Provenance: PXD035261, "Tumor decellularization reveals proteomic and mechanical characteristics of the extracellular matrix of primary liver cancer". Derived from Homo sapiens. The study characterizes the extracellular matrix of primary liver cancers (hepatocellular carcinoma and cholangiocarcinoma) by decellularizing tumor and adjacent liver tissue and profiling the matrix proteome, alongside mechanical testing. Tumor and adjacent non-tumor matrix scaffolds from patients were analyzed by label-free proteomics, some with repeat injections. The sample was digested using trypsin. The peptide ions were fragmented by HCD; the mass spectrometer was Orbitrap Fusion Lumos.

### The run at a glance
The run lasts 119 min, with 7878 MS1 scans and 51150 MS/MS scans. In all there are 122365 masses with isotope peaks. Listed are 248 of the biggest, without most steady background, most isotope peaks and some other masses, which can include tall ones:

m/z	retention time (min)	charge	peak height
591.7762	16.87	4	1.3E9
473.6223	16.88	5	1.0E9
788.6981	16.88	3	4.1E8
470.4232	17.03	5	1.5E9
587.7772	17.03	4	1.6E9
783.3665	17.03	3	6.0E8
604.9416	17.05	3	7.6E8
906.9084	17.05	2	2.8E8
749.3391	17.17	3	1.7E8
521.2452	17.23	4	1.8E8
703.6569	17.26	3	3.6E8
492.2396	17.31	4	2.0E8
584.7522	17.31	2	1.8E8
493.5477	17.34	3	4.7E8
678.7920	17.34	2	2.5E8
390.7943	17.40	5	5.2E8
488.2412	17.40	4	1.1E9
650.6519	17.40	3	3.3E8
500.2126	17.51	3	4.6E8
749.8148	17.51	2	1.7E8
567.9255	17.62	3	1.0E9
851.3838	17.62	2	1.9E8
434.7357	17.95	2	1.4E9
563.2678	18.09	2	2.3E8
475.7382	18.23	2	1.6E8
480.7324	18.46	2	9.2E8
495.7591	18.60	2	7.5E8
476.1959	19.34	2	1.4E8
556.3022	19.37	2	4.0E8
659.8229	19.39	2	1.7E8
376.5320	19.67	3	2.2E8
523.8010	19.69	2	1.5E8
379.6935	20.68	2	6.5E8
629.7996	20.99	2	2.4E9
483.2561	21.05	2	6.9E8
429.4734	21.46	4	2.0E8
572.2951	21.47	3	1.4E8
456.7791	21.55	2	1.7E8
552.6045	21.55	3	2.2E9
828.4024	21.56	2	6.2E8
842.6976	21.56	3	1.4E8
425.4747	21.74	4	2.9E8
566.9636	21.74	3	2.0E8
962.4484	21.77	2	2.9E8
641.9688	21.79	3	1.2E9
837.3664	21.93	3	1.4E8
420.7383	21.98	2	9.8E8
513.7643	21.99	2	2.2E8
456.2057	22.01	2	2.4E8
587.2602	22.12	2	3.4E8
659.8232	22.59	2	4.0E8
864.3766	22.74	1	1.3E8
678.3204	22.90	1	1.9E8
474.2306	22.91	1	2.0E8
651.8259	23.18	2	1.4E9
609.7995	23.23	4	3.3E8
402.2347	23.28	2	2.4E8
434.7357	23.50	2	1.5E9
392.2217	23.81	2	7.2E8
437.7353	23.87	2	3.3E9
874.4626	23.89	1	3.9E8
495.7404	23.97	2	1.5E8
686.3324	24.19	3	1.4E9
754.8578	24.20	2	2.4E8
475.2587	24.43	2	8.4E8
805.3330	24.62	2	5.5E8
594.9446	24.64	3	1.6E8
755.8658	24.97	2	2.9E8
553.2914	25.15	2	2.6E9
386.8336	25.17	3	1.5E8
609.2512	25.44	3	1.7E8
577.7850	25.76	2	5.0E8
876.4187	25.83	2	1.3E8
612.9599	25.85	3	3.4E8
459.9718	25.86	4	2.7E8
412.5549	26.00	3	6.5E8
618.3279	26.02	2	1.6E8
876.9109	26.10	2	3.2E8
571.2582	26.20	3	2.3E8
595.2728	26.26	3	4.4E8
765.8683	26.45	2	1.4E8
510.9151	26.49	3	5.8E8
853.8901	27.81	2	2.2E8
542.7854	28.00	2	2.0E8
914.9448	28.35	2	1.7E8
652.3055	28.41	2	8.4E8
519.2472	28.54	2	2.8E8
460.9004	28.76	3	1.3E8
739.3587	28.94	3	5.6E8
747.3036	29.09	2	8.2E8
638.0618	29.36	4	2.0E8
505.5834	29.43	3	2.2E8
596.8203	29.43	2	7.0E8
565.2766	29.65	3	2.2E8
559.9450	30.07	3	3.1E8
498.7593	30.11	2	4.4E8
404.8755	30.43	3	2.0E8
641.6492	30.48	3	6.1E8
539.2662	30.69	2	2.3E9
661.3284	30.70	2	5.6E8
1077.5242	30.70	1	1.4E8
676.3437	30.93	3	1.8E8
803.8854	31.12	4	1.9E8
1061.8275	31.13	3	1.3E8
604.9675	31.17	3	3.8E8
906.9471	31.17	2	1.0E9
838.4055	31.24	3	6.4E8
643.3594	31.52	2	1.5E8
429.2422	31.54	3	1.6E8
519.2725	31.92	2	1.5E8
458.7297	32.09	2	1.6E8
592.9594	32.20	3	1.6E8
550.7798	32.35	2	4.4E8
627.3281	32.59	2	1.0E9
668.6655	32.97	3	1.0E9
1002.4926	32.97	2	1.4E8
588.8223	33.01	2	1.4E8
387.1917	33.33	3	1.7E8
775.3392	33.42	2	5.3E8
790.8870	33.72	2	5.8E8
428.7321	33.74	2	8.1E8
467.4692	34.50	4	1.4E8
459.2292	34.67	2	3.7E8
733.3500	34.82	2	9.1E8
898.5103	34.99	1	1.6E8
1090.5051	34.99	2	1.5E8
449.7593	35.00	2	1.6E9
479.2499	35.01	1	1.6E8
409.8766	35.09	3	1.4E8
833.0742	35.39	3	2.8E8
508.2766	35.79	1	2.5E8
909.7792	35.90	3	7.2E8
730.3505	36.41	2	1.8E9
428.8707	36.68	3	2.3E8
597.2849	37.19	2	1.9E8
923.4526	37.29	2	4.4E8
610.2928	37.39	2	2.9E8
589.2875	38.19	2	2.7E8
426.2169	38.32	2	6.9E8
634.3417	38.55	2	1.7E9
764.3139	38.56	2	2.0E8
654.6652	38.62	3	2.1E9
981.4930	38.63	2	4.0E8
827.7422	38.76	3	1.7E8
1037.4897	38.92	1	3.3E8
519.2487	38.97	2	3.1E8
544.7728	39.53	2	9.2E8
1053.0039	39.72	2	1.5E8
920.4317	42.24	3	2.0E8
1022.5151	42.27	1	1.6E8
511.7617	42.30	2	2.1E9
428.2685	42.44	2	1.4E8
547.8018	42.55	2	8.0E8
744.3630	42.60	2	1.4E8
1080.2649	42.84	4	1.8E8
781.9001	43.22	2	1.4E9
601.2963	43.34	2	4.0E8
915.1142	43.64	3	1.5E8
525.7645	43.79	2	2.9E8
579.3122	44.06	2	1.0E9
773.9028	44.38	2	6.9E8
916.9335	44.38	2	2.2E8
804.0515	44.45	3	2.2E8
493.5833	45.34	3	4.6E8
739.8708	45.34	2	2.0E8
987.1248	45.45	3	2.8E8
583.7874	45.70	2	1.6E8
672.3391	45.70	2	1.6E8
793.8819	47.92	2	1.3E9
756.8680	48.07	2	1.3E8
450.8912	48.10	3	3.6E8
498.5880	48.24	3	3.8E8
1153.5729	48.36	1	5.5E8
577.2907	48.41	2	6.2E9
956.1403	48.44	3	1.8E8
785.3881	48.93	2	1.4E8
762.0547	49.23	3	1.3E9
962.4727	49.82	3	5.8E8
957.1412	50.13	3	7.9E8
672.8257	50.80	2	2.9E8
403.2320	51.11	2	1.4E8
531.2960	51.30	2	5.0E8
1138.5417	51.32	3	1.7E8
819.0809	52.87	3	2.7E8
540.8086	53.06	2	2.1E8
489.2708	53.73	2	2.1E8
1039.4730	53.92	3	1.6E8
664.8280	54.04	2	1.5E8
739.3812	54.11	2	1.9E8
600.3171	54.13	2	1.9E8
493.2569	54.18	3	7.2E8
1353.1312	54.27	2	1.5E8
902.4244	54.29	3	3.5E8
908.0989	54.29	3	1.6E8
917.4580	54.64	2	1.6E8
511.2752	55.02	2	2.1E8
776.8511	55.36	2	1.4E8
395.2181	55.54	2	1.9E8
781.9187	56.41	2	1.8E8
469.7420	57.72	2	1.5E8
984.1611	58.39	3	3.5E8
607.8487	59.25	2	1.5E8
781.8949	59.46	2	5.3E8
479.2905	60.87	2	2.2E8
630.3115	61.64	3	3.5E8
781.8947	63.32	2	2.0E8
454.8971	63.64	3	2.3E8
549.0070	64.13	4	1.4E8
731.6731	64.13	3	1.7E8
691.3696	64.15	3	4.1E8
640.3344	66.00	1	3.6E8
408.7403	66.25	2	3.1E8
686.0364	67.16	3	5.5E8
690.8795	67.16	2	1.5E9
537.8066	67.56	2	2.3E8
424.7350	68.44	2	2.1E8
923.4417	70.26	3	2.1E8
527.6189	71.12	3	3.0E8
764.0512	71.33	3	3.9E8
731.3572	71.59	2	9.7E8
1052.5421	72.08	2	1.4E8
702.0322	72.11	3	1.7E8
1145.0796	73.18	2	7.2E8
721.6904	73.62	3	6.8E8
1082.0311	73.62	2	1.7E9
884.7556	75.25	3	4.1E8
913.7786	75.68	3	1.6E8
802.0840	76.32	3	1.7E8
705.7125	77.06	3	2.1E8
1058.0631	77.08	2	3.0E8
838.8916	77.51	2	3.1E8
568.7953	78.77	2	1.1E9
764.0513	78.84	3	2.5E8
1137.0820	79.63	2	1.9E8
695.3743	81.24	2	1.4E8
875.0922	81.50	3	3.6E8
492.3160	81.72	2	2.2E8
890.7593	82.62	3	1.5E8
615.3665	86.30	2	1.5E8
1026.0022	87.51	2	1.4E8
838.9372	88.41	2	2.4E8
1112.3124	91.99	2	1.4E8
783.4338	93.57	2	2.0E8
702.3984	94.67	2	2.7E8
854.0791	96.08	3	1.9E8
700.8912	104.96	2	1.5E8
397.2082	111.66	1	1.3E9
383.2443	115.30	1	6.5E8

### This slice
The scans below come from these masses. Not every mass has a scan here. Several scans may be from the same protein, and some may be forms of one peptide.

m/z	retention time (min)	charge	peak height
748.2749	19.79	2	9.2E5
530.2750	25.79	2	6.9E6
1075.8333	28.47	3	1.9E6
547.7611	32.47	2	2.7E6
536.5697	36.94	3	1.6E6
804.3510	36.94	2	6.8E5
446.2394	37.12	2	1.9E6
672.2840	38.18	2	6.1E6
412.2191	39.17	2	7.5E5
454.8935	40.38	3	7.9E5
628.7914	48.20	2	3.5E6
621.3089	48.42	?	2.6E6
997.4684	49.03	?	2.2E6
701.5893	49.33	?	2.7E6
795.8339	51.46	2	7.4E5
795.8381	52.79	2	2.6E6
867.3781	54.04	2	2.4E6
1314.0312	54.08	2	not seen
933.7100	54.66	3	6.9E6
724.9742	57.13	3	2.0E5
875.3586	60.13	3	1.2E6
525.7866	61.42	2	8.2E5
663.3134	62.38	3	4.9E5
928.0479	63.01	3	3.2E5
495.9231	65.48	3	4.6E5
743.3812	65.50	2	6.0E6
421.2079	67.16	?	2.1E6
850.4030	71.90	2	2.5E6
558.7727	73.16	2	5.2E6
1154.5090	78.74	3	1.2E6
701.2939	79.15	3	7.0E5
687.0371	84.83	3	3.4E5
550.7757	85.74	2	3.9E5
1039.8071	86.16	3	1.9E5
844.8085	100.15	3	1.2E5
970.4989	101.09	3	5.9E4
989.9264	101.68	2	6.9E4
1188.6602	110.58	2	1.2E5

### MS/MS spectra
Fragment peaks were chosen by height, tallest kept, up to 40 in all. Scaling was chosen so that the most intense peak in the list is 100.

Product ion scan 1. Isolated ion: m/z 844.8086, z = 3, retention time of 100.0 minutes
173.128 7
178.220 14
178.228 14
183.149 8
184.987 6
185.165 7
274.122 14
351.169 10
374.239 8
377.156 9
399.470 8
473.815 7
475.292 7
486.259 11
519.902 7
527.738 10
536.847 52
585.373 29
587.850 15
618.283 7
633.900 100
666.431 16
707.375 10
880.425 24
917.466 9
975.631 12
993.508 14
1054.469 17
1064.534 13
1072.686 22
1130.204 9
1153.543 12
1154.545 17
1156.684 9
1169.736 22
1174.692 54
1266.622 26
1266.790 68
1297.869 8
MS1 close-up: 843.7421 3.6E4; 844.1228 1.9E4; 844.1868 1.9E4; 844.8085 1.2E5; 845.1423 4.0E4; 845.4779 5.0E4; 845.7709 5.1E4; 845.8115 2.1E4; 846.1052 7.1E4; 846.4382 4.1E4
Peak annotations: 666.43 [y(6)]; 975.63 [y(9)]; 1072.69 [y(10)]; 536.85 [y(10)++]; 1169.74 [y(11)]; 585.37 [y(11)++]; 1266.79 [y(12)]; 633.90 [y(12)++]; 274.12 [b(2)]; 1054.47 [b(11)]; 1153.54 [b(12)]; 1266.62 [b(13)]; 1154.55 [b(12) 13C]
Putative peptide: LC(cam)PGGAGGQQQVLPPPPLVPVVPVR (very likely, 90%)

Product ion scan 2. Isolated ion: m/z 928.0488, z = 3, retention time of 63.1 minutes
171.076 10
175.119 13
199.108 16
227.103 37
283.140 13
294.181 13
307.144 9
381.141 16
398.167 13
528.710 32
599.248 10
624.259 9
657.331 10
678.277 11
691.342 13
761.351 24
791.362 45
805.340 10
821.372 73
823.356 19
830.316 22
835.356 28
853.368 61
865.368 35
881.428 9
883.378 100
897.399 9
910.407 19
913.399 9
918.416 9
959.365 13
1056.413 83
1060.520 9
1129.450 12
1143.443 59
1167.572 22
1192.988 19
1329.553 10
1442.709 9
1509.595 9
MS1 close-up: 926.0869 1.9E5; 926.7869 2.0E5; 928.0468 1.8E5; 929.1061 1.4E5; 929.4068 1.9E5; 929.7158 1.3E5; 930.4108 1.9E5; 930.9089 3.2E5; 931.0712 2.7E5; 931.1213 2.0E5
Peak annotations: 307.14 [y(2)]; 599.25 [y(4)]; 830.32 [y(6)]; 959.37 [y(7)]; 1056.41 [y(8)]; 528.71 [y(8)++]; 1143.44 [y(9)]; 1192.99 [y(21)++]; 398.17 [b(4)]; 691.34 [b(7)]; 381.14 [b(4)-NH3]; 761.35 [b(8)-NH3]; 294.18 [internal PPV]
Putative peptide: GNPEPPVSGEMDDNSLSPEAC(cam)YEC(cam)K (very likely, 90%)

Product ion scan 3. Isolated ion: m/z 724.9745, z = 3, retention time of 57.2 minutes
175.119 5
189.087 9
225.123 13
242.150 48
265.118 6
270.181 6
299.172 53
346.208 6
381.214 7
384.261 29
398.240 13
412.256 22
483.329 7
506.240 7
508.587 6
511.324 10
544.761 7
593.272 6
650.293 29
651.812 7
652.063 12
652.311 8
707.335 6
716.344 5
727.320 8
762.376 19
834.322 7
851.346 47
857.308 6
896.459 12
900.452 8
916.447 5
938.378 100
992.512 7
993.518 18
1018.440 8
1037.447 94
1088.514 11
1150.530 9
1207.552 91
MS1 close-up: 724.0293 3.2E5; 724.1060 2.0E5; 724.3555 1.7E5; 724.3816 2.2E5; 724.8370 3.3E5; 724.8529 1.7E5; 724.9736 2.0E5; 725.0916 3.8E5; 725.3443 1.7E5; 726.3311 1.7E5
Peak annotations: 175.12 [y(1)]; 727.32 [y(6)]; 1018.44 [y(8)]; 857.31 [b(7)]; 650.29 [y(11)-NH3++]
Putative peptide: HDIDEC(cam)SLGQYQC(cam)SSFAR (toss-up, 55%)

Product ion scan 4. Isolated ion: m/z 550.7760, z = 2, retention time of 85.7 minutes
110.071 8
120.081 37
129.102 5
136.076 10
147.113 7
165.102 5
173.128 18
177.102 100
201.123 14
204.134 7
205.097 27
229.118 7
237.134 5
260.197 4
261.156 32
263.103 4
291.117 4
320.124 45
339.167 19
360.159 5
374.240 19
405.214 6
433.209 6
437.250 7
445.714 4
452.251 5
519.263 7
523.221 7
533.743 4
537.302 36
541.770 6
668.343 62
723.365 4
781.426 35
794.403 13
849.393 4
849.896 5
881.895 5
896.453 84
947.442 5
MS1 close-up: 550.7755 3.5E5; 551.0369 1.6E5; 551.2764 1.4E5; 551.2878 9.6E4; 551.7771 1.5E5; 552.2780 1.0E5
Peak annotations: 147.11 [y(1)]; 204.13 [y(2)]; 261.16 [y(3)]; 374.24 [y(4)]; 537.30 [y(5)]; 668.34 [y(6)]; 781.43 [y(7)]; 896.45 [y(8)]; 205.10 [b(2)]; 320.12 [b(3)]; 433.21 [b(4)]; 129.10 [y(1)-H2O]; 177.10 [a(2)]; 405.21 [a(4)]; 541.77 [prec-H2O++]; 201.12 [internal DL-CO]; 229.12 [internal DL]; 263.10 [internal FD]; 360.16 [internal DLM]; 523.22 [internal DLMY]; 120.08 [imm(F)]; 136.08 [imm(Y)]
Putative peptide: GFDLMYIGGK (near certain, 99%)

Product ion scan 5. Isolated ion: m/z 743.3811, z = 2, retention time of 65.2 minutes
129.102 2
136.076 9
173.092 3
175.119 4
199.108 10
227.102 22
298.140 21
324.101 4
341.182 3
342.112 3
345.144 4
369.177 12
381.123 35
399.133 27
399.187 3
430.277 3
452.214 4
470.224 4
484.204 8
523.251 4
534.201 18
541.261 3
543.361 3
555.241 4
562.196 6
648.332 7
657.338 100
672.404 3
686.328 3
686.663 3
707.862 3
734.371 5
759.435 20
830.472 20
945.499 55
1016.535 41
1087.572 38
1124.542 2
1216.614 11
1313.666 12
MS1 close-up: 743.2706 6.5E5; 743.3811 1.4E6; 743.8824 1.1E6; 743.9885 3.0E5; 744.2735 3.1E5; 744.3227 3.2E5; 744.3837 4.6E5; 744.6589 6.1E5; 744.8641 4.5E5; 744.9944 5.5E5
Peak annotations: 175.12 [y(1)]; 430.28 [y(4)]; 543.36 [y(5)]; 672.40 [y(6)]; 759.44 [y(7)]; 830.47 [y(8)]; 945.50 [y(9)]; 1016.54 [y(10)]; 1087.57 [y(11)]; 1216.61 [y(12)]; 1313.67 [y(13)]; 657.34 [y(13)++]; 707.86 [y(14)++]; 173.09 [b(2)]; 399.19 [b(4)]; 470.22 [b(5)]; 541.26 [b(6)]; 648.33 [y(13)-H2O++]; 452.21 [b(5)-H2O]; 523.25 [b(6)-H2O]; 734.37 [prec-H2O++]; 199.11 [internal TP]; 227.10 [internal PE]; 298.14 [internal PEA]; 369.18 [internal PEAA]; 484.20 [internal PEAAN(deam)]; 555.24 [internal PEAAN(deam)A]
Putative peptide: ATPEAAN(deam)ASELAALR (near certain, 99%)

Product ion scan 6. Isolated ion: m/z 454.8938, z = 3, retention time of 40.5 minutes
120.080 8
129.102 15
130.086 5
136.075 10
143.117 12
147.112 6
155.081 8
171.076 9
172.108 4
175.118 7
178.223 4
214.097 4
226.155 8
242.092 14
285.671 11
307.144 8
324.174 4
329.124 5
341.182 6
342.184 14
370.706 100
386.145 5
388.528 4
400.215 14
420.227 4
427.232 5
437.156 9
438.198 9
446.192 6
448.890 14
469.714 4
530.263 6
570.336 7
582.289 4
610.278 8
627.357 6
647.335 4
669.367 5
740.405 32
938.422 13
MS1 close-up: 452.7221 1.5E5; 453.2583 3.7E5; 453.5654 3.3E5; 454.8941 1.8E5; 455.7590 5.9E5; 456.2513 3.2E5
Peak annotations: 147.11 [y(1)]; 307.14 [y(2)]; 420.23 [y(3)]; 938.42 [y(7)]; 469.71 [y(7)++]; 582.29 [y(9)++]; 388.53 [y(9)+++]; 129.10 [y(1)-H2O]; 130.09 [y(1)-NH3]; 172.11 [a(2)]; 448.89 [prec-H2O+++]; 120.08 [imm(F)]
Putative peptide: QAPKPC(cam)NFIC(cam)K (very likely, 90%)

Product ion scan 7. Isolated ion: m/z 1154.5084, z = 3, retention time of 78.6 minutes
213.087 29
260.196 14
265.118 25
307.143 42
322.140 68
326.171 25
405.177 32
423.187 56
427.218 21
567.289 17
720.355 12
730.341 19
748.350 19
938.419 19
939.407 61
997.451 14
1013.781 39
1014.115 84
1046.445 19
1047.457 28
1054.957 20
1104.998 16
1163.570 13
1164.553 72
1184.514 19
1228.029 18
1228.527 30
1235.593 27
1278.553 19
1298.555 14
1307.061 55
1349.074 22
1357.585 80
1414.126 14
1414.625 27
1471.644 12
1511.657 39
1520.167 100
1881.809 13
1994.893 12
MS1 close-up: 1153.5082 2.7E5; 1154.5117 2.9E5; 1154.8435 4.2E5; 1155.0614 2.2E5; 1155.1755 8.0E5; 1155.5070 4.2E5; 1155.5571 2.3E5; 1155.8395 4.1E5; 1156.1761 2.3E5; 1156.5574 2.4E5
Peak annotations: 307.14 [y(2)]; 939.41 [y(7)]; 1164.55 [y(9)]; 1235.59 [y(10)]; 997.45 [y(16)++]; 1054.96 [y(17)++]; 1184.51 [y(19)++]; 1228.03 [y(20)++]; 1278.55 [y(21)++]; 1307.06 [y(22)++]; 1357.59 [y(23)++]; 1414.13 [y(24)++]; 1471.64 [y(25)++]; 1520.17 [y(26)++]; 322.14 [b(3)]; 423.19 [b(4)]; 748.35 [b(7)]; 1046.45 [y(17)-NH3++]; 1298.56 [y(22)-NH3++]; 1349.07 [y(23)-NH3++]; 1511.66 [y(26)-NH3++]; 405.18 [b(4)-H2O]; 730.34 [b(7)-H2O]; 720.36 [a(7)]; 213.09 [internal PD]; 265.12 [internal YT]; 326.17 [internal PDI]; 427.22 [internal TPDI]; 1228.53 [y(20)++ 13C]; 1414.63 [y(24)++ 13C]
Putative peptide: TGYTPDITGTSC(cam)VDLNEC(cam)NQAPKPC(cam)N(deam)FIC(cam)K (very likely, 95%)

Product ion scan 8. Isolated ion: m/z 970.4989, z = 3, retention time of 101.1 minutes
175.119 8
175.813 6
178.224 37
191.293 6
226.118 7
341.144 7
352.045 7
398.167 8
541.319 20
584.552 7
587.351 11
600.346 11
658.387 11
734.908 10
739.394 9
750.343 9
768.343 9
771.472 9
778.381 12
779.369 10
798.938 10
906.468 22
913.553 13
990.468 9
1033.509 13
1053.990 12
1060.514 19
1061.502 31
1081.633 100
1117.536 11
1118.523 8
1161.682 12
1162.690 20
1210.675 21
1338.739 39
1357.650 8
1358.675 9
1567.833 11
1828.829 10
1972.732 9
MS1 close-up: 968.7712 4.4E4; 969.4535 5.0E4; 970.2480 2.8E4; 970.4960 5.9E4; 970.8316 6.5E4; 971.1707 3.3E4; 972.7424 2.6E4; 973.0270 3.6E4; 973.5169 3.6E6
Peak annotations: 175.12 [y(1)]; 587.35 [y(5)]; 658.39 [y(6)]; 771.47 [y(7)]; 913.55 [y(9)]; 1081.63 [y(11)]; 541.32 [y(11)++]; 1210.68 [y(12)]; 1338.74 [y(14)]; 779.37 [b(7)]; 990.47 [b(10)]; 1061.50 [b(11)]; 1118.52 [b(12)]; 1828.83 [b(20)]; 1117.54 [b(25)-H2O++]; 1033.51 [a(11)]; 226.12 [internal AGP]; 341.14 [internal PGAD]
Putative peptide: AQ(deam)LQHEAGPGAGPGADLGAEPAAALALLGER (toss-up, 50%); or AQLQ(deam)HEAGPGAGPGADLGAEPAAALALLGER (long shot, 30%)
The doubt is over which residue is modified.

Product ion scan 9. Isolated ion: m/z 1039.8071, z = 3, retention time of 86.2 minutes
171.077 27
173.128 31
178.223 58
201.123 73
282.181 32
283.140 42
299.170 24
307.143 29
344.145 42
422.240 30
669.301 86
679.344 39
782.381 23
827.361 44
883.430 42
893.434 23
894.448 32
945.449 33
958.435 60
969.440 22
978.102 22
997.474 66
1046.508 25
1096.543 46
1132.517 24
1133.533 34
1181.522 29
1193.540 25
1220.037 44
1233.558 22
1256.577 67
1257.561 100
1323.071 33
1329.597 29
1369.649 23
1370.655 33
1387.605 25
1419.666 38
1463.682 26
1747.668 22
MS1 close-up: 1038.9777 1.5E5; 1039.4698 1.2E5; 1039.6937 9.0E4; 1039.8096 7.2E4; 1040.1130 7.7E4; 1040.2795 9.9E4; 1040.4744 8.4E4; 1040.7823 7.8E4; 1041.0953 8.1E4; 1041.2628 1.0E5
Peak annotations: 307.14 [y(2)]; 669.30 [y(6)]; 782.38 [y(7)]; 883.43 [y(8)]; 997.47 [y(9)]; 1096.54 [y(10)]; 1256.58 [y(11)]; 1369.65 [y(12)]; 1323.07 [y(22)++]; 1387.61 [y(23)++]; 344.15 [b(3)]; 201.12 [a(2)]; 1370.66 [y(12) 13C]
Putative peptide: DLDEC(cam)ATKQHN(deam)C(cam)QFLC(cam)VNTIGGFTC(cam)K (toss-up, 45%); or DLDEC(cam)ATKQHNC(cam)QFLC(cam)VNTIGGFTC(cam)K at M+1 (long shot, 25%); or DLDEC(cam)ATKQHNC(cam)Q(deam)FLC(cam)VNTIGGFTC(cam)K (long shot, 10%); or DLDEC(cam)ATKQ(deam)HNC(cam)QFLC(cam)VNTIGGFTC(cam)K (long shot, 10%)
Either deamidation, or the instrument picked a heavier isotope.

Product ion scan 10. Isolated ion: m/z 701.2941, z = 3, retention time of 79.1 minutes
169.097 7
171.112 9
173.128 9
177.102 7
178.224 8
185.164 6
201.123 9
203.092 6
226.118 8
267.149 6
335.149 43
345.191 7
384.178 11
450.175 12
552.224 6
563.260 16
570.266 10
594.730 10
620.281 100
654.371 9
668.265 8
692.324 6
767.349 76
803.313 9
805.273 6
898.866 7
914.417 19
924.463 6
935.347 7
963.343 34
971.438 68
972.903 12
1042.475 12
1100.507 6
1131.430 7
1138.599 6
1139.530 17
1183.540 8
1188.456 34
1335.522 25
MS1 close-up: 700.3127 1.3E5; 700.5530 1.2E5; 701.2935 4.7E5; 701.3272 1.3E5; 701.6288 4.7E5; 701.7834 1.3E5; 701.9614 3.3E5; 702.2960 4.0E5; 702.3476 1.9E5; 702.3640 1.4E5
Peak annotations: 335.15 [y(2)]; 450.18 [y(3)]; 563.26 [y(4)]; 620.28 [y(5)]; 767.35 [y(6)]; 384.18 [y(6)++]; 914.42 [y(7)]; 971.44 [y(8)]; 1042.48 [y(9)]; 1139.53 [y(10)]; 570.27 [y(10)++]; 898.87 [y(15)++]; 803.31 [b(7)]; 963.34 [b(8)]; 1131.43 [b(10)]; 1188.46 [b(11)]; 594.73 [b(11)++]; 1335.52 [b(12)]; 668.27 [b(12)++]; 935.35 [a(8)]; 169.10 [internal PA]; 171.11 [internal GL]; 226.12 [internal PAG]
Putative peptide: GTFC(cam)EHAC(cam)PAGFFGLDC(cam)R (near certain, 99%)

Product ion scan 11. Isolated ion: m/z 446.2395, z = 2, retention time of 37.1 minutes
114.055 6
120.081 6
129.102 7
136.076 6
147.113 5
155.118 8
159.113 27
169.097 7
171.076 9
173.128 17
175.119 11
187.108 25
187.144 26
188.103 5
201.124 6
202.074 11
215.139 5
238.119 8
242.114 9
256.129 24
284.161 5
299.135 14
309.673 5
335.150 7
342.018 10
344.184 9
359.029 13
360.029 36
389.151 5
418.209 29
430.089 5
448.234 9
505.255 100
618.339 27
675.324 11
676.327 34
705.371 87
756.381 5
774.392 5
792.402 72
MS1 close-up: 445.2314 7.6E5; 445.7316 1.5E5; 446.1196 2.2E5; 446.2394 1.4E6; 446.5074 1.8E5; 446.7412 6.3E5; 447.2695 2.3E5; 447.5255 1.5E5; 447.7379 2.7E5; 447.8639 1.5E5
Peak annotations: 175.12 [y(1)]; 335.15 [y(2)]; 448.23 [y(3)]; 505.26 [y(4)]; 618.34 [y(5)]; 309.67 [y(5)++]; 705.37 [y(6)]; 792.40 [y(7)]; 187.11 [b(2)]; 344.18 [y(6)-H2O++]; 774.39 [y(7)-H2O]; 169.10 [b(2)-H2O]; 256.13 [b(3)-H2O]; 159.11 [a(2)]; 173.13 [internal SI-CO]; 201.12 [internal SI]
Putative peptide: VSSIGLC(cam)R (near certain, 99%)

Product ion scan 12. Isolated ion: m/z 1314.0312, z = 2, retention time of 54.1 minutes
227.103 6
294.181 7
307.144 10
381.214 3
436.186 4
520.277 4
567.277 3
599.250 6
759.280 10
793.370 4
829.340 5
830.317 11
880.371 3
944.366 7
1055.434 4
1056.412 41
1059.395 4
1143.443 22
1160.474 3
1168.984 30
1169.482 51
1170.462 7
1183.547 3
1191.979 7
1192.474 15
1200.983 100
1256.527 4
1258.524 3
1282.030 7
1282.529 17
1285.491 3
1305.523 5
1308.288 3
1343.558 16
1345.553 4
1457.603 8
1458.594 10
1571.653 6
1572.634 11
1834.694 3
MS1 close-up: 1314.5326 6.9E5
Against scan 2, the neutral mass is about 155.08 Da lighter. Recurring here: that scan's y(2), y(4), y(6), y(8) and y(9).
Peak annotations: 307.14 [y(2)]; 436.19 [y(3)]; 599.25 [y(4)]; 759.28 [y(5)]; 830.32 [y(6)]; 1056.41 [y(8)]; 1143.44 [y(9)]; 1256.53 [y(10)]; 1343.56 [y(11)]; 1457.60 [y(12)]; 1572.63 [y(13)]; 1834.69 [y(15)]; 1200.98 [y(21)++]; 227.10 [b(2)]; 520.28 [b(5)]; 793.37 [b(8)]; 1055.43 [b(10)]; 1170.46 [b(11)]; 1571.65 [b(15)]; 1168.98 [y(21)-CH4SO++]; 1191.98 [y(21)-H2O++]; 1192.47 [y(21)-NH3++]; 1282.03 [prec-CH4SO++]; 1305.52 [prec-NH3++]; 294.18 [internal PPV]; 381.21 [internal PPVS]; 567.28 [internal PPVSGE]; 1169.48 [y(21)-CH4SO++ 13C]; 1282.53 [prec-CH4SO++ 13C]; 1458.59 [y(12) 13C]
Putative peptide: PEPPVSGEM(ox)DDNSLSPEAC(cam)YEC(cam)K (near certain, 99%)

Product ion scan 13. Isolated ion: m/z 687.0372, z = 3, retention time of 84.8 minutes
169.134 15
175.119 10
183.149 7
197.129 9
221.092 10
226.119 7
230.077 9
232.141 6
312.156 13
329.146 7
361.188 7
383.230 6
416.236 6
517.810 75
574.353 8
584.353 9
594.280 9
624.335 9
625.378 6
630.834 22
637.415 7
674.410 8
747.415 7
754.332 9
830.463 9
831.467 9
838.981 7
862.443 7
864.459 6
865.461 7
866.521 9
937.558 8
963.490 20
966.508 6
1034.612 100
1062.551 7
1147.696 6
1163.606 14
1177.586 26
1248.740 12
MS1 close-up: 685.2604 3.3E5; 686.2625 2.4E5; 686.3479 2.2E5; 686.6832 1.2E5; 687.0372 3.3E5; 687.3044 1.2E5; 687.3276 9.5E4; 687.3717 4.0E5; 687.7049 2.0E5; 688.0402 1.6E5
Peak annotations: 175.12 [y(1)]; 637.42 [y(5)]; 866.52 [y(8)]; 937.56 [y(9)]; 1034.61 [y(10)]; 517.81 [y(10)++]; 1147.70 [y(11)]; 574.35 [y(11)++]; 1248.74 [y(12)]; 674.41 [y(13)++]; 221.09 [b(2)]; 226.12 [internal PAG]; 230.08 [internal NN(deam)]; 329.15 [internal NN(deam)V]; 383.23 [internal TIPA]
Putative peptide: YGYNN(deam)VVTIPAGATHILVR (toss-up, 50%); or YGYN(deam)NVVTIPAGATHILVR (toss-up, 45%)
The doubt is over which residue is modified.

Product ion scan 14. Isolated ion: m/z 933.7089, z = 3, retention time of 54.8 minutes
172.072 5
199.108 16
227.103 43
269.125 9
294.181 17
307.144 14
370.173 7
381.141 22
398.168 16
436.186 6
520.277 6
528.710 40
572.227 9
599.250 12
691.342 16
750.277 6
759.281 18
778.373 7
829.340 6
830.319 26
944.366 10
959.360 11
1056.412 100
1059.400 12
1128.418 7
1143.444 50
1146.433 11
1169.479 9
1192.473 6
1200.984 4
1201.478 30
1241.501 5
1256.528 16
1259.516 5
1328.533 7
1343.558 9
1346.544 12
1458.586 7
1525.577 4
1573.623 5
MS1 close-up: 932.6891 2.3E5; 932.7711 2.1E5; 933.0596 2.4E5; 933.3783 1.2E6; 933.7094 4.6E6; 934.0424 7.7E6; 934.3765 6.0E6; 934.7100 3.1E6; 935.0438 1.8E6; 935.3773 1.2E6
Against scan 2, this peptide measures about 16.98 Da heavier. The peaks in common include that scan's b(7), y(2), y(4), y(6), y(7), y(8), y(8)++ and y(9). Moved by the same mass, divided by the ion's charge: that scan's y(21)++ to 1201.48.
Peak annotations: 307.14 [y(2)]; 436.19 [y(3)]; 599.25 [y(4)]; 759.28 [y(5)]; 830.32 [y(6)]; 959.36 [y(7)]; 1056.41 [y(8)]; 528.71 [y(8)++]; 1143.44 [y(9)]; 572.23 [y(9)++]; 1256.53 [y(10)]; 1343.56 [y(11)]; 1458.59 [y(12)]; 1573.62 [y(13)]; 1201.48 [y(21)++]; 172.07 [b(2)]; 269.13 [b(3)]; 398.17 [b(4)]; 691.34 [b(7)]; 778.37 [b(8)]; 1169.48 [y(21)-CH4SO++]; 1192.47 [y(21)-H2O++]; 381.14 [b(4)-NH3]; 1525.58 [b(15)-H2O]; 370.17 [a(4)]; 199.11 [internal PE-CO]; 227.10 [internal PE]; 294.18 [internal PPV]; 520.28 [internal PEPPV]; 750.28 [internal PEAC(cam)YE]
Putative peptide: GNPEPPVSGEM(ox)DDN(deam)SLSPEAC(cam)YEC(cam)K (very likely, 95%)

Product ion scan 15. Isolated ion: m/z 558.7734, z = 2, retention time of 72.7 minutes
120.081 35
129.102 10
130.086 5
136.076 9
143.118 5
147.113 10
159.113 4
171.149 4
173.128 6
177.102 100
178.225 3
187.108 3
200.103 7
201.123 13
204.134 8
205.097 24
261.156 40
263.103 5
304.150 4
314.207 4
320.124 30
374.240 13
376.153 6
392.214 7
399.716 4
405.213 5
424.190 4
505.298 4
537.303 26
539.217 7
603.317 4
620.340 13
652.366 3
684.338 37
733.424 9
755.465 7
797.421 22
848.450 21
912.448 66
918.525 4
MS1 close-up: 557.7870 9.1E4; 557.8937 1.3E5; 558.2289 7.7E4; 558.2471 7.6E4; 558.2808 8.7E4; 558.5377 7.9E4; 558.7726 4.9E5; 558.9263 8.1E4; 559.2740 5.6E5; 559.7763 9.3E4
Compared with scan 4, the neutral mass is about 15.99 Da heavier. The peaks in common include scan 4's b(2), b(3), y(1), y(2), y(3), y(4) and y(5). Moved by the same mass: that scan's y(6) to 684.34, y(7) to 797.42, y(8) to 912.45.
Peak annotations: 147.11 [y(1)]; 204.13 [y(2)]; 261.16 [y(3)]; 374.24 [y(4)]; 537.30 [y(5)]; 684.34 [y(6)]; 797.42 [y(7)]; 912.45 [y(8)]; 205.10 [b(2)]; 320.12 [b(3)]; 129.10 [y(1)-H2O]; 130.09 [y(1)-NH3]; 187.11 [y(2)-NH3]; 620.34 [y(6)-CH4SO]; 733.42 [y(7)-CH4SO]; 848.45 [y(8)-CH4SO]; 177.10 [a(2)]; 263.10 [internal FD]; 376.15 [internal DLM(ox)]; 424.19 [internal LM(ox)Y]; 539.22 [internal DLM(ox)Y]; 120.08 [imm(F)]; 136.08 [imm(Y)]
Putative peptide: GFDLM(ox)YIGGK (near certain, 99%)

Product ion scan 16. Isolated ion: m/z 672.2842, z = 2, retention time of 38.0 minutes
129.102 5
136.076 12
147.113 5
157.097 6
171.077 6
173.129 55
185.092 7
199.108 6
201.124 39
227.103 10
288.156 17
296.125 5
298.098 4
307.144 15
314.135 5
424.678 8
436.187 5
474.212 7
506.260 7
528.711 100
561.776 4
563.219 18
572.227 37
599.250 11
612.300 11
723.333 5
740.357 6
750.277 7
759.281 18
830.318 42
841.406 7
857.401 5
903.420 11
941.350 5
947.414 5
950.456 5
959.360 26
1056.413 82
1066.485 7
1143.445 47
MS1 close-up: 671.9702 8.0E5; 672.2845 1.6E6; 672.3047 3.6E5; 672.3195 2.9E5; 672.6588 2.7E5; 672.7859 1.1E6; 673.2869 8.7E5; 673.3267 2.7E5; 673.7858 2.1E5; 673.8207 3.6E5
Compared with scan 2, the neutral mass is about 1438.57 Da lighter. Shared peaks include that scan's y(2), y(4), y(6), y(7), y(8), y(8)++ and y(9).
Peak annotations: 147.11 [y(1)]; 307.14 [y(2)]; 436.19 [y(3)]; 599.25 [y(4)]; 759.28 [y(5)]; 830.32 [y(6)]; 959.36 [y(7)]; 1056.41 [y(8)]; 528.71 [y(8)++]; 1143.45 [y(9)]; 572.23 [y(9)++]; 201.12 [b(2)]; 288.16 [b(3)]; 129.10 [y(1)-H2O]; 941.35 [y(7)-H2O]; 563.22 [y(9)-H2O++]; 173.13 [a(2)]; 157.10 [internal SP-CO]; 185.09 [internal SP]; 199.11 [internal PE-CO]; 227.10 [internal PE]; 296.13 [internal SPE-H2O]; 314.14 [internal SPE]; 750.28 [internal PEAC(cam)YE]; 136.08 [imm(Y)]
Putative peptide: SLSPEAC(cam)YEC(cam)K (near certain, 99%)

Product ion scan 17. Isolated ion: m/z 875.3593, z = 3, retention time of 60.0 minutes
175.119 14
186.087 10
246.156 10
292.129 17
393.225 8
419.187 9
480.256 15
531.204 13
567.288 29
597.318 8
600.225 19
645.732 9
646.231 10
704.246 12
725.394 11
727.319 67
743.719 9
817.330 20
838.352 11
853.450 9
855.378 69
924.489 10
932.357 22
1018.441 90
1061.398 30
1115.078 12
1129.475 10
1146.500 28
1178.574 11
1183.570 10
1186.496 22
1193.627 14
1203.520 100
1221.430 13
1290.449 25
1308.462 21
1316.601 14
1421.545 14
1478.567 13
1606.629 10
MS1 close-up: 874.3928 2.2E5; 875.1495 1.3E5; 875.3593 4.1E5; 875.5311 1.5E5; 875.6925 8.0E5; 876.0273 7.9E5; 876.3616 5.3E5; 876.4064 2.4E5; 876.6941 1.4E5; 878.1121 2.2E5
Peak annotations: 175.12 [y(1)]; 246.16 [y(2)]; 393.23 [y(3)]; 480.26 [y(4)]; 567.29 [y(5)]; 727.32 [y(6)]; 855.38 [y(7)]; 1018.44 [y(8)]; 1146.50 [y(9)]; 1203.52 [y(10)]; 1316.60 [y(11)]; 292.13 [b(2)]; 704.25 [b(5)]; 817.33 [b(6)]; 932.36 [b(7)]; 1061.40 [b(8)]; 531.20 [b(8)++]; 1221.43 [b(9)]; 1308.46 [b(10)]; 1421.55 [b(11)]; 1478.57 [b(12)]; 1606.63 [b(13)]; 838.35 [y(7)-NH3]; 419.19 [y(7)-H2O++]; 1129.48 [y(9)-NH3]; 1186.50 [y(10)-NH3]; 1290.45 [b(10)-H2O]; 645.73 [b(10)-H2O++]; 186.09 [internal GQ]; 646.23 [b(10)-H2O++ 13C]
Putative peptide: YQC(cam)HDIDEC(cam)SLGQYQC(cam)SSFAR (near certain, 99%)

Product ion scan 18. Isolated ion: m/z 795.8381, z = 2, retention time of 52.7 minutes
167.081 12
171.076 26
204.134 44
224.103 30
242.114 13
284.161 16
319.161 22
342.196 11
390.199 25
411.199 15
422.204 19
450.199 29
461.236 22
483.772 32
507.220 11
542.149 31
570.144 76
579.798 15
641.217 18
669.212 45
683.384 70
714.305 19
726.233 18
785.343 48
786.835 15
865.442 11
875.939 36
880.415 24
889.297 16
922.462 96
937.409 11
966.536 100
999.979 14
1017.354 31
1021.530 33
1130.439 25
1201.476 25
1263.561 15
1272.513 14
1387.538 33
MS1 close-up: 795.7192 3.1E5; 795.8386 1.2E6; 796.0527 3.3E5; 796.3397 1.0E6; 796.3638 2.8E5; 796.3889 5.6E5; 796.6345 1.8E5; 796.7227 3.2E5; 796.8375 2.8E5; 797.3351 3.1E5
Peak annotations: 204.13 [y(2)]; 319.16 [y(3)]; 390.20 [y(4)]; 461.24 [y(5)]; 865.44 [y(8)]; 922.46 [y(9)]; 1021.53 [y(10)]; 579.80 [y(11)++]; 570.14 [b(4)]; 669.21 [b(5)]; 726.23 [b(6)]; 889.30 [b(7)]; 1017.35 [b(8)]; 1130.44 [b(9)]; 1201.48 [b(10)]; 1272.51 [b(11)]; 1387.54 [b(12)]; 542.15 [a(4)]; 641.22 [a(5)]; 786.84 [prec-H2O++]
Putative peptide: C(pyrocam)EC(cam)HVGYQLAADGK (likely, 75%)

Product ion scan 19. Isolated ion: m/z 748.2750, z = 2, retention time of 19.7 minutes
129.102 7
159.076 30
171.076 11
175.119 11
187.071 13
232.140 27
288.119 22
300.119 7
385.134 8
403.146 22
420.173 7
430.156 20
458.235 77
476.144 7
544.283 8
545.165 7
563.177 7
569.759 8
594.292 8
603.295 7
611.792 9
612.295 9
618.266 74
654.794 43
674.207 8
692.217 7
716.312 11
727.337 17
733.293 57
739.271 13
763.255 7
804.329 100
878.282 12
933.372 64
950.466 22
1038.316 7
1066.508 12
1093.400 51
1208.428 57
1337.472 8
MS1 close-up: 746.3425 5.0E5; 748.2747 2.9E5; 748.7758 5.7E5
Peak annotations: 175.12 [y(1)]; 232.14 [y(2)]; 458.24 [y(4)]; 618.27 [y(5)]; 733.29 [y(6)]; 804.33 [y(7)]; 933.37 [y(8)]; 1093.40 [y(9)]; 1208.43 [y(10)]; 1337.47 [y(11)]; 159.08 [b(2)]; 288.12 [b(3)]; 403.15 [b(4)]; 563.18 [b(5)]; 692.22 [b(6)]; 763.26 [b(7)]; 878.28 [b(8)]; 1038.32 [b(9)]; 385.13 [b(4)-H2O]; 545.17 [b(5)-H2O]; 674.21 [b(6)-H2O]; 739.27 [prec-H2O++]; 187.07 [internal GE]; 476.14 [internal DC(cam)EA]
Putative peptide: TGEDC(cam)EADC(cam)PEGR (near certain, 99%)

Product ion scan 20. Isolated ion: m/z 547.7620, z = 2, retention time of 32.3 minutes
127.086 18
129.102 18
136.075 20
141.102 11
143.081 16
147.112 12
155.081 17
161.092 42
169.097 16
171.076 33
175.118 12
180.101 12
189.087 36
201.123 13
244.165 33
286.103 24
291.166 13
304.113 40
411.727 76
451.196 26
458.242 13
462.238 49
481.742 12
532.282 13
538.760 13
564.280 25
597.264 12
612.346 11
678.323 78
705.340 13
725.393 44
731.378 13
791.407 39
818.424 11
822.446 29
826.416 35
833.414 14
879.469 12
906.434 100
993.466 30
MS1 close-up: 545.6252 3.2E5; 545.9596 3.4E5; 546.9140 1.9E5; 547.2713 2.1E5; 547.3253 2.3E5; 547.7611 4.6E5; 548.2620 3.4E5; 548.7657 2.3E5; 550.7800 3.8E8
Peak annotations: 147.11 [y(1)]; 291.17 [y(3)]; 451.20 [y(4)]; 564.28 [y(5)]; 678.32 [y(6)]; 791.41 [y(7)]; 906.43 [y(8)]; 993.47 [y(9)]; 189.09 [b(2)]; 304.11 [b(3)]; 129.10 [y(1)-H2O]; 171.08 [b(2)-H2O]; 286.10 [b(3)-H2O]; 161.09 [a(2)]; 538.76 [prec-H2O++]
Putative peptide: TSDINLC(cam)GSK (near certain, 99%)

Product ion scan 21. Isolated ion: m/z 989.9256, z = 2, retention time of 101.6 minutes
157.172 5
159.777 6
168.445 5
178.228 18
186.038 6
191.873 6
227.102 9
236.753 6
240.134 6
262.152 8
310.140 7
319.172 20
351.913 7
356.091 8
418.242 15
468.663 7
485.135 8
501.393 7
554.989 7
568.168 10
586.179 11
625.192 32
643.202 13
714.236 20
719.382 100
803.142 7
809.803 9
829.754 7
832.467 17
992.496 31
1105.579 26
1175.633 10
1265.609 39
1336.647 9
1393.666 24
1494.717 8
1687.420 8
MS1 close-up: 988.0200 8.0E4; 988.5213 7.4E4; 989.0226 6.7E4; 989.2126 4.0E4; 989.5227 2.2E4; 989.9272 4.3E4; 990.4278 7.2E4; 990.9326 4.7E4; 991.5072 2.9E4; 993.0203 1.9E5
Peak annotations: 262.15 [y(2)]; 319.17 [y(3)]; 418.24 [y(4)]; 719.38 [y(7)]; 832.47 [y(8)]; 992.50 [y(9)]; 1105.58 [y(10)]; 1265.61 [y(11)]; 1336.65 [y(12)]; 1393.67 [y(13)]; 1494.72 [y(14)]; 356.09 [b(3)]; 485.14 [b(4)]; 586.18 [b(5)]; 643.20 [b(6)]; 714.24 [b(7)]; 568.17 [b(5)-H2O]; 625.19 [b(6)-H2O]; 227.10 [internal PE]
Putative peptide: C(pyrocam)DPETGAC(cam)LC(cam)LPGFVGSR (likely, 70%)

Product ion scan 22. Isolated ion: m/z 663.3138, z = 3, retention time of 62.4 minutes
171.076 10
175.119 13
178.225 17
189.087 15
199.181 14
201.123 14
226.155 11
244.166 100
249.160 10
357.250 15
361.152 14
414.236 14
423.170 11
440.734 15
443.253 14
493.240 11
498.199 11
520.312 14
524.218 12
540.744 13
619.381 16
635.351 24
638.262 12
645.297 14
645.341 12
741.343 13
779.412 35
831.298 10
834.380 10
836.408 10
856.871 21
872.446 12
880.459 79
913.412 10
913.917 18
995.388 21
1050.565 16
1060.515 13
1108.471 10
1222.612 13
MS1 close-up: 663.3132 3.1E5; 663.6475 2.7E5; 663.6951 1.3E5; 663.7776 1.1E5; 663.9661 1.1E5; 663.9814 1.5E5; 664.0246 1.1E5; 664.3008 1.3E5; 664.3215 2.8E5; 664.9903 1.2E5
Peak annotations: 244.17 [y(2)]; 357.25 [y(3)]; 520.31 [y(4)]; 619.38 [y(5)]; 779.41 [y(6)]; 880.46 [y(7)]; 440.73 [y(7)++]; 1050.57 [y(9)]; 1222.61 [y(11)]; 638.26 [b(5)]; 995.39 [b(9)]; 498.20 [b(9)++]; 1108.47 [b(10)]; 226.16 [y(2)-H2O]; 361.15 [internal TC(cam)V]; 423.17 [internal C(cam)VY]; 524.22 [internal TC(cam)VY]
Putative peptide: C(cam)KEGYQGDGLTC(cam)VYIPK (near certain, 99%)

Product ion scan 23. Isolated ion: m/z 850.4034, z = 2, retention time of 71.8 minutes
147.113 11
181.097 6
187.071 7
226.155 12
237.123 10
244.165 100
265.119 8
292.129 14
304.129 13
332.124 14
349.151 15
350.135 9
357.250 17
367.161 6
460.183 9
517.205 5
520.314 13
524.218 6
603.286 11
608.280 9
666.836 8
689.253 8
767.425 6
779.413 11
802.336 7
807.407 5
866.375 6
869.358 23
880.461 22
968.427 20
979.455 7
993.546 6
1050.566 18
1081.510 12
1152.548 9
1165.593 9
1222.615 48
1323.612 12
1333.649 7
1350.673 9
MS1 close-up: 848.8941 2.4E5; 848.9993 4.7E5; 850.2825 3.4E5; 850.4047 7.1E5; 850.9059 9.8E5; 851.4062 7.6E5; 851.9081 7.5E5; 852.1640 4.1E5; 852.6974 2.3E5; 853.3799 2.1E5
Against scan 22, this peptide measures about 288.13 Da lighter. Shared peaks include that scan's y(2), y(3), y(4), y(6), y(7), y(9) and y(11). Moved by the same mass: that scan's b(5) to 350.14 (b(3) here).
Peak annotations: 147.11 [y(1)]; 244.17 [y(2)]; 357.25 [y(3)]; 520.31 [y(4)]; 779.41 [y(6)]; 880.46 [y(7)]; 993.55 [y(8)]; 1050.57 [y(9)]; 1165.59 [y(10)]; 1222.62 [y(11)]; 1350.67 [y(12)]; 187.07 [b(2)]; 350.14 [b(3)]; 226.16 [y(2)-H2O]; 1333.65 [y(12)-NH3]; 666.84 [y(12)-H2O++]; 332.12 [b(3)-H2O]; 460.18 [b(4)-H2O]; 517.21 [b(5)-H2O]; 689.25 [b(7)-H2O]; 802.34 [b(8)-H2O]; 292.13 [internal YQ]; 349.15 [internal GYQ]; 524.22 [internal TC(cam)VY]
Putative peptide: EGYQGDGLTC(cam)VYIPK (near certain, 99%)

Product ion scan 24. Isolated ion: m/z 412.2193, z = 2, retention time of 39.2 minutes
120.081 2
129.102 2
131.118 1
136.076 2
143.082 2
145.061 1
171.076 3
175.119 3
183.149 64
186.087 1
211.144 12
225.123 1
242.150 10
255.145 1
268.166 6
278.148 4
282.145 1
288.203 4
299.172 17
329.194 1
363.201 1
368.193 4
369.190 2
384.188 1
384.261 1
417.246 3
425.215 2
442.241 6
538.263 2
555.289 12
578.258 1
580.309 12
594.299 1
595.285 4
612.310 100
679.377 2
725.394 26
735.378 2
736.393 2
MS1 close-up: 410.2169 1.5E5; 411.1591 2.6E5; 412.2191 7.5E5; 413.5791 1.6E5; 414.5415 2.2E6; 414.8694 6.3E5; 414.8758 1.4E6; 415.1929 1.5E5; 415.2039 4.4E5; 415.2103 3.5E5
Peak annotations: 175.12 [y(1)]; 288.20 [y(2)]; 417.25 [y(3)]; 580.31 [y(4)]; 679.38 [y(5)]; 736.39 [y(6)]; 145.06 [b(2)]; 282.15 [y(4)-NH3++]; 136.08 [imm(Y)]
Putative peptide: SGVYELR (very likely, 90%)

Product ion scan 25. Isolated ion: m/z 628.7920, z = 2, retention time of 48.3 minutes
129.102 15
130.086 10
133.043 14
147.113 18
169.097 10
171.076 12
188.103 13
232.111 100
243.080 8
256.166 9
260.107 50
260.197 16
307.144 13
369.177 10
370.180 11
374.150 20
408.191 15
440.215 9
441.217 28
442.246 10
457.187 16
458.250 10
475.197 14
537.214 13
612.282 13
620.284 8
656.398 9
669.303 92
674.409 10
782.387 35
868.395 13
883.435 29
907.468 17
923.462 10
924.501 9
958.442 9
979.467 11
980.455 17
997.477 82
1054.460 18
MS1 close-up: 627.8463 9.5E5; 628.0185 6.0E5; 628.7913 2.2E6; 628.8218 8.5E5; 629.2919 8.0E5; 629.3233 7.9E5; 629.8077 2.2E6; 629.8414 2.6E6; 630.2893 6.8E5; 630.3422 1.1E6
Peak annotations: 147.11 [y(1)]; 307.14 [y(2)]; 408.19 [y(3)]; 612.28 [y(5)]; 669.30 [y(6)]; 782.39 [y(7)]; 883.44 [y(8)]; 997.48 [y(9)]; 260.11 [b(2)]; 374.15 [b(3)]; 475.20 [b(4)]; 129.10 [y(1)-H2O]; 130.09 [y(1)-NH3]; 979.47 [y(9)-H2O]; 980.46 [y(9)-NH3]; 457.19 [b(4)-H2O]; 133.04 [a(1)]; 232.11 [a(2)]; 620.28 [prec-NH3++]
Putative peptide: C(cam)VNTIGGFTC(cam)K (toss-up, 50%); or C(cam)VNTLGGFTC(cam)K (toss-up, 50%)
I/L variants: identical fragment masses.

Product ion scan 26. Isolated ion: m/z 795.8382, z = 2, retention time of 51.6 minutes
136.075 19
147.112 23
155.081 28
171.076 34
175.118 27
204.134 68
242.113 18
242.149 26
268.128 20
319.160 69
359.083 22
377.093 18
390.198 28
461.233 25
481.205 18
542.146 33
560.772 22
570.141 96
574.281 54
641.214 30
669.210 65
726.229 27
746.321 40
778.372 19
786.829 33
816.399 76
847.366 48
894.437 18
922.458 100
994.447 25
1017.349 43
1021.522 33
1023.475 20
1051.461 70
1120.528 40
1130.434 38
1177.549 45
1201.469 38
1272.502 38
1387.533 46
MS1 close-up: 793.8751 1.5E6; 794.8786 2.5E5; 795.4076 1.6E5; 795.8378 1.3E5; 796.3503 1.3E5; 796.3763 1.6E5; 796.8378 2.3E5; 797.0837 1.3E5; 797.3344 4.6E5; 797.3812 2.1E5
Peak annotations: 147.11 [y(1)]; 204.13 [y(2)]; 319.16 [y(3)]; 390.20 [y(4)]; 461.23 [y(5)]; 922.46 [y(9)]; 1021.52 [y(10)]; 570.14 [b(4)]; 669.21 [b(5)]; 726.23 [b(6)]; 1017.35 [b(8)]; 1130.43 [b(9)]; 1201.47 [b(10)]; 1272.50 [b(11)]; 1387.53 [b(12)]; 542.15 [a(4)]; 641.21 [a(5)]; 786.83 [prec-H2O++]; 242.15 [internal QL]; 136.08 [imm(Y)]
Putative peptide: C(pyrocam)EC(cam)HVGYQLAADGK (likely, 70%)

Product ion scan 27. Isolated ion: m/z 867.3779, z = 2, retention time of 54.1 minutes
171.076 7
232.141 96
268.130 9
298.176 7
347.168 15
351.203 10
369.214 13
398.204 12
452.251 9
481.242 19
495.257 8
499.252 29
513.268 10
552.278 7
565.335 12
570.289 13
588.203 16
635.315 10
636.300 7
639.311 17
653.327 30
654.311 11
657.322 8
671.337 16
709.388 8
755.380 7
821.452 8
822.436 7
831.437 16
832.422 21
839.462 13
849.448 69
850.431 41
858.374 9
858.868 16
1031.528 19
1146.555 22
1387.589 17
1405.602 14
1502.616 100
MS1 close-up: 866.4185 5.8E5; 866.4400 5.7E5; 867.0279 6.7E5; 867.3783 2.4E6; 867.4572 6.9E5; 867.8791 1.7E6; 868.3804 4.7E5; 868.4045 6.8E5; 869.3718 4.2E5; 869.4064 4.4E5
Peak annotations: 232.14 [y(2)]; 347.17 [y(3)]; 1146.56 [y(10)]; 588.20 [b(4)]; 1387.59 [b(11)]; 1502.62 [b(12)]; 858.37 [prec-H2O++]; 858.87 [prec-NH3++]; 499.25 [internal QLQE]
Putative peptide: C(cam)Q(-nh3)C(cam)RPGFQLQEDGR (toss-up, 40%)

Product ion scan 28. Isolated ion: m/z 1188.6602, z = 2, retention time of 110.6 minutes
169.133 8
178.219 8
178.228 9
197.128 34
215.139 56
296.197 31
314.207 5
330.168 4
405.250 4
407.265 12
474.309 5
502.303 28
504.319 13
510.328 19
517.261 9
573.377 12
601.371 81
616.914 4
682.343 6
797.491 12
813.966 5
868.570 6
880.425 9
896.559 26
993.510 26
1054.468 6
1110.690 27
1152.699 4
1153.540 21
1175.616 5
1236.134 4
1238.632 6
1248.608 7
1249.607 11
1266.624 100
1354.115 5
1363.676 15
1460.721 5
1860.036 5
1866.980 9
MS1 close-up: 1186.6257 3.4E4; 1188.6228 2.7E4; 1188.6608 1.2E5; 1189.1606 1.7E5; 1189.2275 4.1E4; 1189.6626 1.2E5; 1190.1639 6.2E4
Relative to scan 1, the neutral mass is about 156.10 Da lighter. Recurring here: that scan's b(11), b(12) and b(13). Moved by the same mass: that scan's y(6) to 510.33 (y(5) here), y(12) to 1110.69 (y(11) here).
Peak annotations: 215.14 [y(2)]; 314.21 [y(3)]; 510.33 [y(5)]; 1110.69 [y(11)]; 1054.47 [b(11)]; 1153.54 [b(12)]; 1266.62 [b(13)]; 1363.68 [b(14)]; 1460.72 [b(15)]; 1866.98 [b(19)]; 197.13 [y(2)-H2O]; 296.20 [y(3)-H2O]; 1248.61 [b(13)-H2O]; 1249.61 [b(13)-NH3]; 1238.63 [a(13)]; 405.25 [internal LPPP]; 407.27 [internal VLPP]; 502.30 [internal PPPPL]; 504.32 [internal PPPLV]; 601.37 [internal PPPPLV]
Putative peptide: LC(cam)PGGAGGQQQVLPPPPLVPVVPV (very likely, 90%)

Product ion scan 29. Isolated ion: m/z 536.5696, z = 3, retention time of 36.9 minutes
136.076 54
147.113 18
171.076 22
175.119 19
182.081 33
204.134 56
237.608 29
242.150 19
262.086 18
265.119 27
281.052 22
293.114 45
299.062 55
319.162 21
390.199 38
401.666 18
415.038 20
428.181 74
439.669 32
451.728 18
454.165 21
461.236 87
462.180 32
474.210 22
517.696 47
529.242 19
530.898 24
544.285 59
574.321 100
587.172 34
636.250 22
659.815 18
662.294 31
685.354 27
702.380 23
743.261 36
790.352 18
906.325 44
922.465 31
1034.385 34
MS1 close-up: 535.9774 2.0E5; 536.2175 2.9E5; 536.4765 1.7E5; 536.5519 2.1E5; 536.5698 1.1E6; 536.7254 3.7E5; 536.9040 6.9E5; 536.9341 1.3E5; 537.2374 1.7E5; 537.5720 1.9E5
Peak annotations: 147.11 [y(1)]; 204.13 [y(2)]; 319.16 [y(3)]; 390.20 [y(4)]; 461.24 [y(5)]; 574.32 [y(6)]; 702.38 [y(7)]; 922.47 [y(9)]; 659.82 [y(12)++]; 587.17 [b(4)]; 743.26 [b(6)]; 906.33 [b(7)]; 1034.39 [b(8)]; 517.70 [b(8)++]; 685.35 [y(7)-NH3]; 262.09 [a(2)]; 530.90 [prec-NH3+++]; 242.15 [internal QL]; 136.08 [imm(Y)]
Putative peptide: C(cam)EC(cam)HVGYQLAADGK (near certain, 99%)

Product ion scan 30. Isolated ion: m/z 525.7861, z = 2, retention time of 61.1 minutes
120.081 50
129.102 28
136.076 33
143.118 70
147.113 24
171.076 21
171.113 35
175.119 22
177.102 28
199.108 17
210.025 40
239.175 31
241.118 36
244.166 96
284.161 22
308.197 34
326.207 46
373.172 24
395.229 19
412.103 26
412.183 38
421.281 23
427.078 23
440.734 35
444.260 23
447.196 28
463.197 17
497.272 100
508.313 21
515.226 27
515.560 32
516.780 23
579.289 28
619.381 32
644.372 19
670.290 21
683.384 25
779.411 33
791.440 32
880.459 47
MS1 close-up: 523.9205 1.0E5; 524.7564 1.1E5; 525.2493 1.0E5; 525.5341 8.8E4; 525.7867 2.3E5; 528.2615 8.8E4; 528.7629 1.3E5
Relative to scan 23, the neutral mass is about 649.23 Da lighter. Shared peaks include that scan's y(1), y(2), y(6) and y(7).
Peak annotations: 147.11 [y(1)]; 244.17 [y(2)]; 619.38 [y(5)]; 779.41 [y(6)]; 880.46 [y(7)]; 440.73 [y(7)++]; 497.27 [y(8)++]; 171.11 [b(2)]; 129.10 [y(1)-H2O]; 143.12 [a(2)]; 516.78 [prec-H2O++]; 136.08 [imm(Y)]
Putative peptide: GLTC(cam)VYIPK (near certain, 99%)

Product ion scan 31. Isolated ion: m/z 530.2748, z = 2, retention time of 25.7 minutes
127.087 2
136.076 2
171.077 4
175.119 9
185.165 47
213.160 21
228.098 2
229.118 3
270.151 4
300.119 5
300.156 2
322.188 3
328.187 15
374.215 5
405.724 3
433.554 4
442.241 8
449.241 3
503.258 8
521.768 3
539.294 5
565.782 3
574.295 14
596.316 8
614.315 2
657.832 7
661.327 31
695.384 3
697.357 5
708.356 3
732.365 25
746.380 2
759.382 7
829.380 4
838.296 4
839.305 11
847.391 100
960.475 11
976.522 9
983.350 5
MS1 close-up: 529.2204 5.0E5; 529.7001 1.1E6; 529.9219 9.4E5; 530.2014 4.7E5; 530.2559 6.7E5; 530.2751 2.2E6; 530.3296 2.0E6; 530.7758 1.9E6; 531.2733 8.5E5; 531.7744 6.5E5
Peak annotations: 175.12 [y(1)]; 374.22 [y(3)]; 503.26 [y(4)]; 574.30 [y(5)]; 661.33 [y(6)]; 732.37 [y(7)]; 847.39 [y(8)]; 960.48 [y(9)]; 213.16 [b(2)]; 328.19 [b(3)]; 829.38 [y(8)-H2O]; 185.17 [a(2)]; 521.77 [prec-NH3++]; 229.12 [internal LN(deam)]; 300.16 [internal LN(deam)A]
Putative peptide: VLN(deam)ASAEAQR (near certain, 99%)

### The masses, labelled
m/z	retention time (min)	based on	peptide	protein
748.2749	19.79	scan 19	TGEDC(cam)EADC(cam)PEGR	MEGF6
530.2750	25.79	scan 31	VLN(deam)ASAEAQR	ANGPTL6
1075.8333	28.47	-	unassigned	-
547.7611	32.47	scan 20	TSDINLC(cam)GSK	FBN1
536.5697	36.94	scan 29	C(cam)EC(cam)HVGYQLAADGK	MEGF6
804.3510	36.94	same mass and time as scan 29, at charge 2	C(cam)EC(cam)HVGYQLAADGK	MEGF6
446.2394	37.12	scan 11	VSSIGLC(cam)R	NPNT
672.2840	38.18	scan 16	SLSPEAC(cam)YEC(cam)K	FBN1
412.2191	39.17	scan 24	SGVYELR	ANGPTL6
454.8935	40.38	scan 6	QAPKPC(cam)NFIC(cam)K	FBN1
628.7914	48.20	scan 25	C(cam)VNTIGGFTC(cam)K (I or L uncertain)	FBN1 (or a close relative)
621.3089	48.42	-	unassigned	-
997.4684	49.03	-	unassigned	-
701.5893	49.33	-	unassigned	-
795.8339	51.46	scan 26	C(pyrocam)EC(cam)HVGYQLAADGK (uncertain)	MEGF6, if the peptide is right
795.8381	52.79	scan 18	C(pyrocam)EC(cam)HVGYQLAADGK (uncertain)	MEGF6, if the peptide is right
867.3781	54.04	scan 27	C(cam)Q(-nh3)C(cam)RPGFQLQEDGR (only a guess)	MEGF6, if the peptide is right
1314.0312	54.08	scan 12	PEPPVSGEM(ox)DDNSLSPEAC(cam)YEC(cam)K	FBN1
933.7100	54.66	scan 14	GNPEPPVSGEM(ox)DDN(deam)SLSPEAC(cam)YEC(cam)K	FBN1
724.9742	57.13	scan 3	HDIDEC(cam)SLGQYQC(cam)SSFAR (uncertain)	NPNT, if the peptide is right
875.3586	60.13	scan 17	YQC(cam)HDIDEC(cam)SLGQYQC(cam)SSFAR	NPNT
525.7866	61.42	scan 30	GLTC(cam)VYIPK	NPNT
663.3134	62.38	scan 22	C(cam)KEGYQGDGLTC(cam)VYIPK	NPNT
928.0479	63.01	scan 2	GNPEPPVSGEMDDNSLSPEAC(cam)YEC(cam)K	FBN1
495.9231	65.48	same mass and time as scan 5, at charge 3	ATPEAAN(deam)ASELAALR	ANGPTL6
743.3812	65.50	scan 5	ATPEAAN(deam)ASELAALR	ANGPTL6
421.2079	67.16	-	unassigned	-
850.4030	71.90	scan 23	EGYQGDGLTC(cam)VYIPK	NPNT
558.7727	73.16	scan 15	GFDLM(ox)YIGGK	NPNT
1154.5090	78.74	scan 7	TGYTPDITGTSC(cam)VDLNEC(cam)NQAPKPC(cam)N(deam)FIC(cam)K	FBN1
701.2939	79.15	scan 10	GTFC(cam)EHAC(cam)PAGFFGLDC(cam)R	MEGF6
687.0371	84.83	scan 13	YGYNN(deam)VVTIPAGATHILVR (site uncertain)	ADAMTS4
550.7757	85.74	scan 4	GFDLMYIGGK	NPNT
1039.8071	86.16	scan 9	DLDEC(cam)ATKQHN(deam)C(cam)QFLC(cam)VNTIGGFTC(cam)K (uncertain)	FBN1
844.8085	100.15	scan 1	LC(cam)PGGAGGQQQVLPPPPLVPVVPVR	ANGPTL6
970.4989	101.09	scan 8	AQ(deam)LQHEAGPGAGPGADLGAEPAAALALLGER (uncertain)	ANGPTL6, if the peptide is right
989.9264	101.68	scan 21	C(pyrocam)DPETGAC(cam)LC(cam)LPGFVGSR (uncertain)	MEGF6, if the peptide is right
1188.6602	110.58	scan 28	LC(cam)PGGAGGQQQVLPPPPLVPVVPV	ANGPTL6

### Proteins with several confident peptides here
- Scans 1, 5, 24, 28 and 31: 5 peptides of Angiopoietin-related protein 6 (ANGPTL6, Q8NI99). These scans cover residues 52-66, 143-152, 184-208 and 271-277 of its 470 residues. Scan 8 may belong here too.
- Scans 2, 6, 7, 9, 12, 14, 16, 20 and 25: 8 peptides of Fibrillin-1 (FBN1, P35555). These scans cover residues 2431-2460, 2485-2510, 2529-2538 and 2695-2719 of its 2871 residues. 1 of the peptides could also come from a close relative.
- Scans 4, 11, 15, 17, 22, 23 and 30: 6 peptides of Nephronectin (NPNT, Q6UXI9). These scans cover residues 30-37, 200-230 and 242-258 of its 565 residues. Scan 3 may belong here too.
- Scans 10, 19 and 29: 3 peptides of Multiple epidermal growth factor-like domains protein 6 (MEGF6, O75095). These scans cover residues 268-281, 765-777 and 940-957 of its 1541 residues. Scans 18, 21, 26 and 27 may belong here too.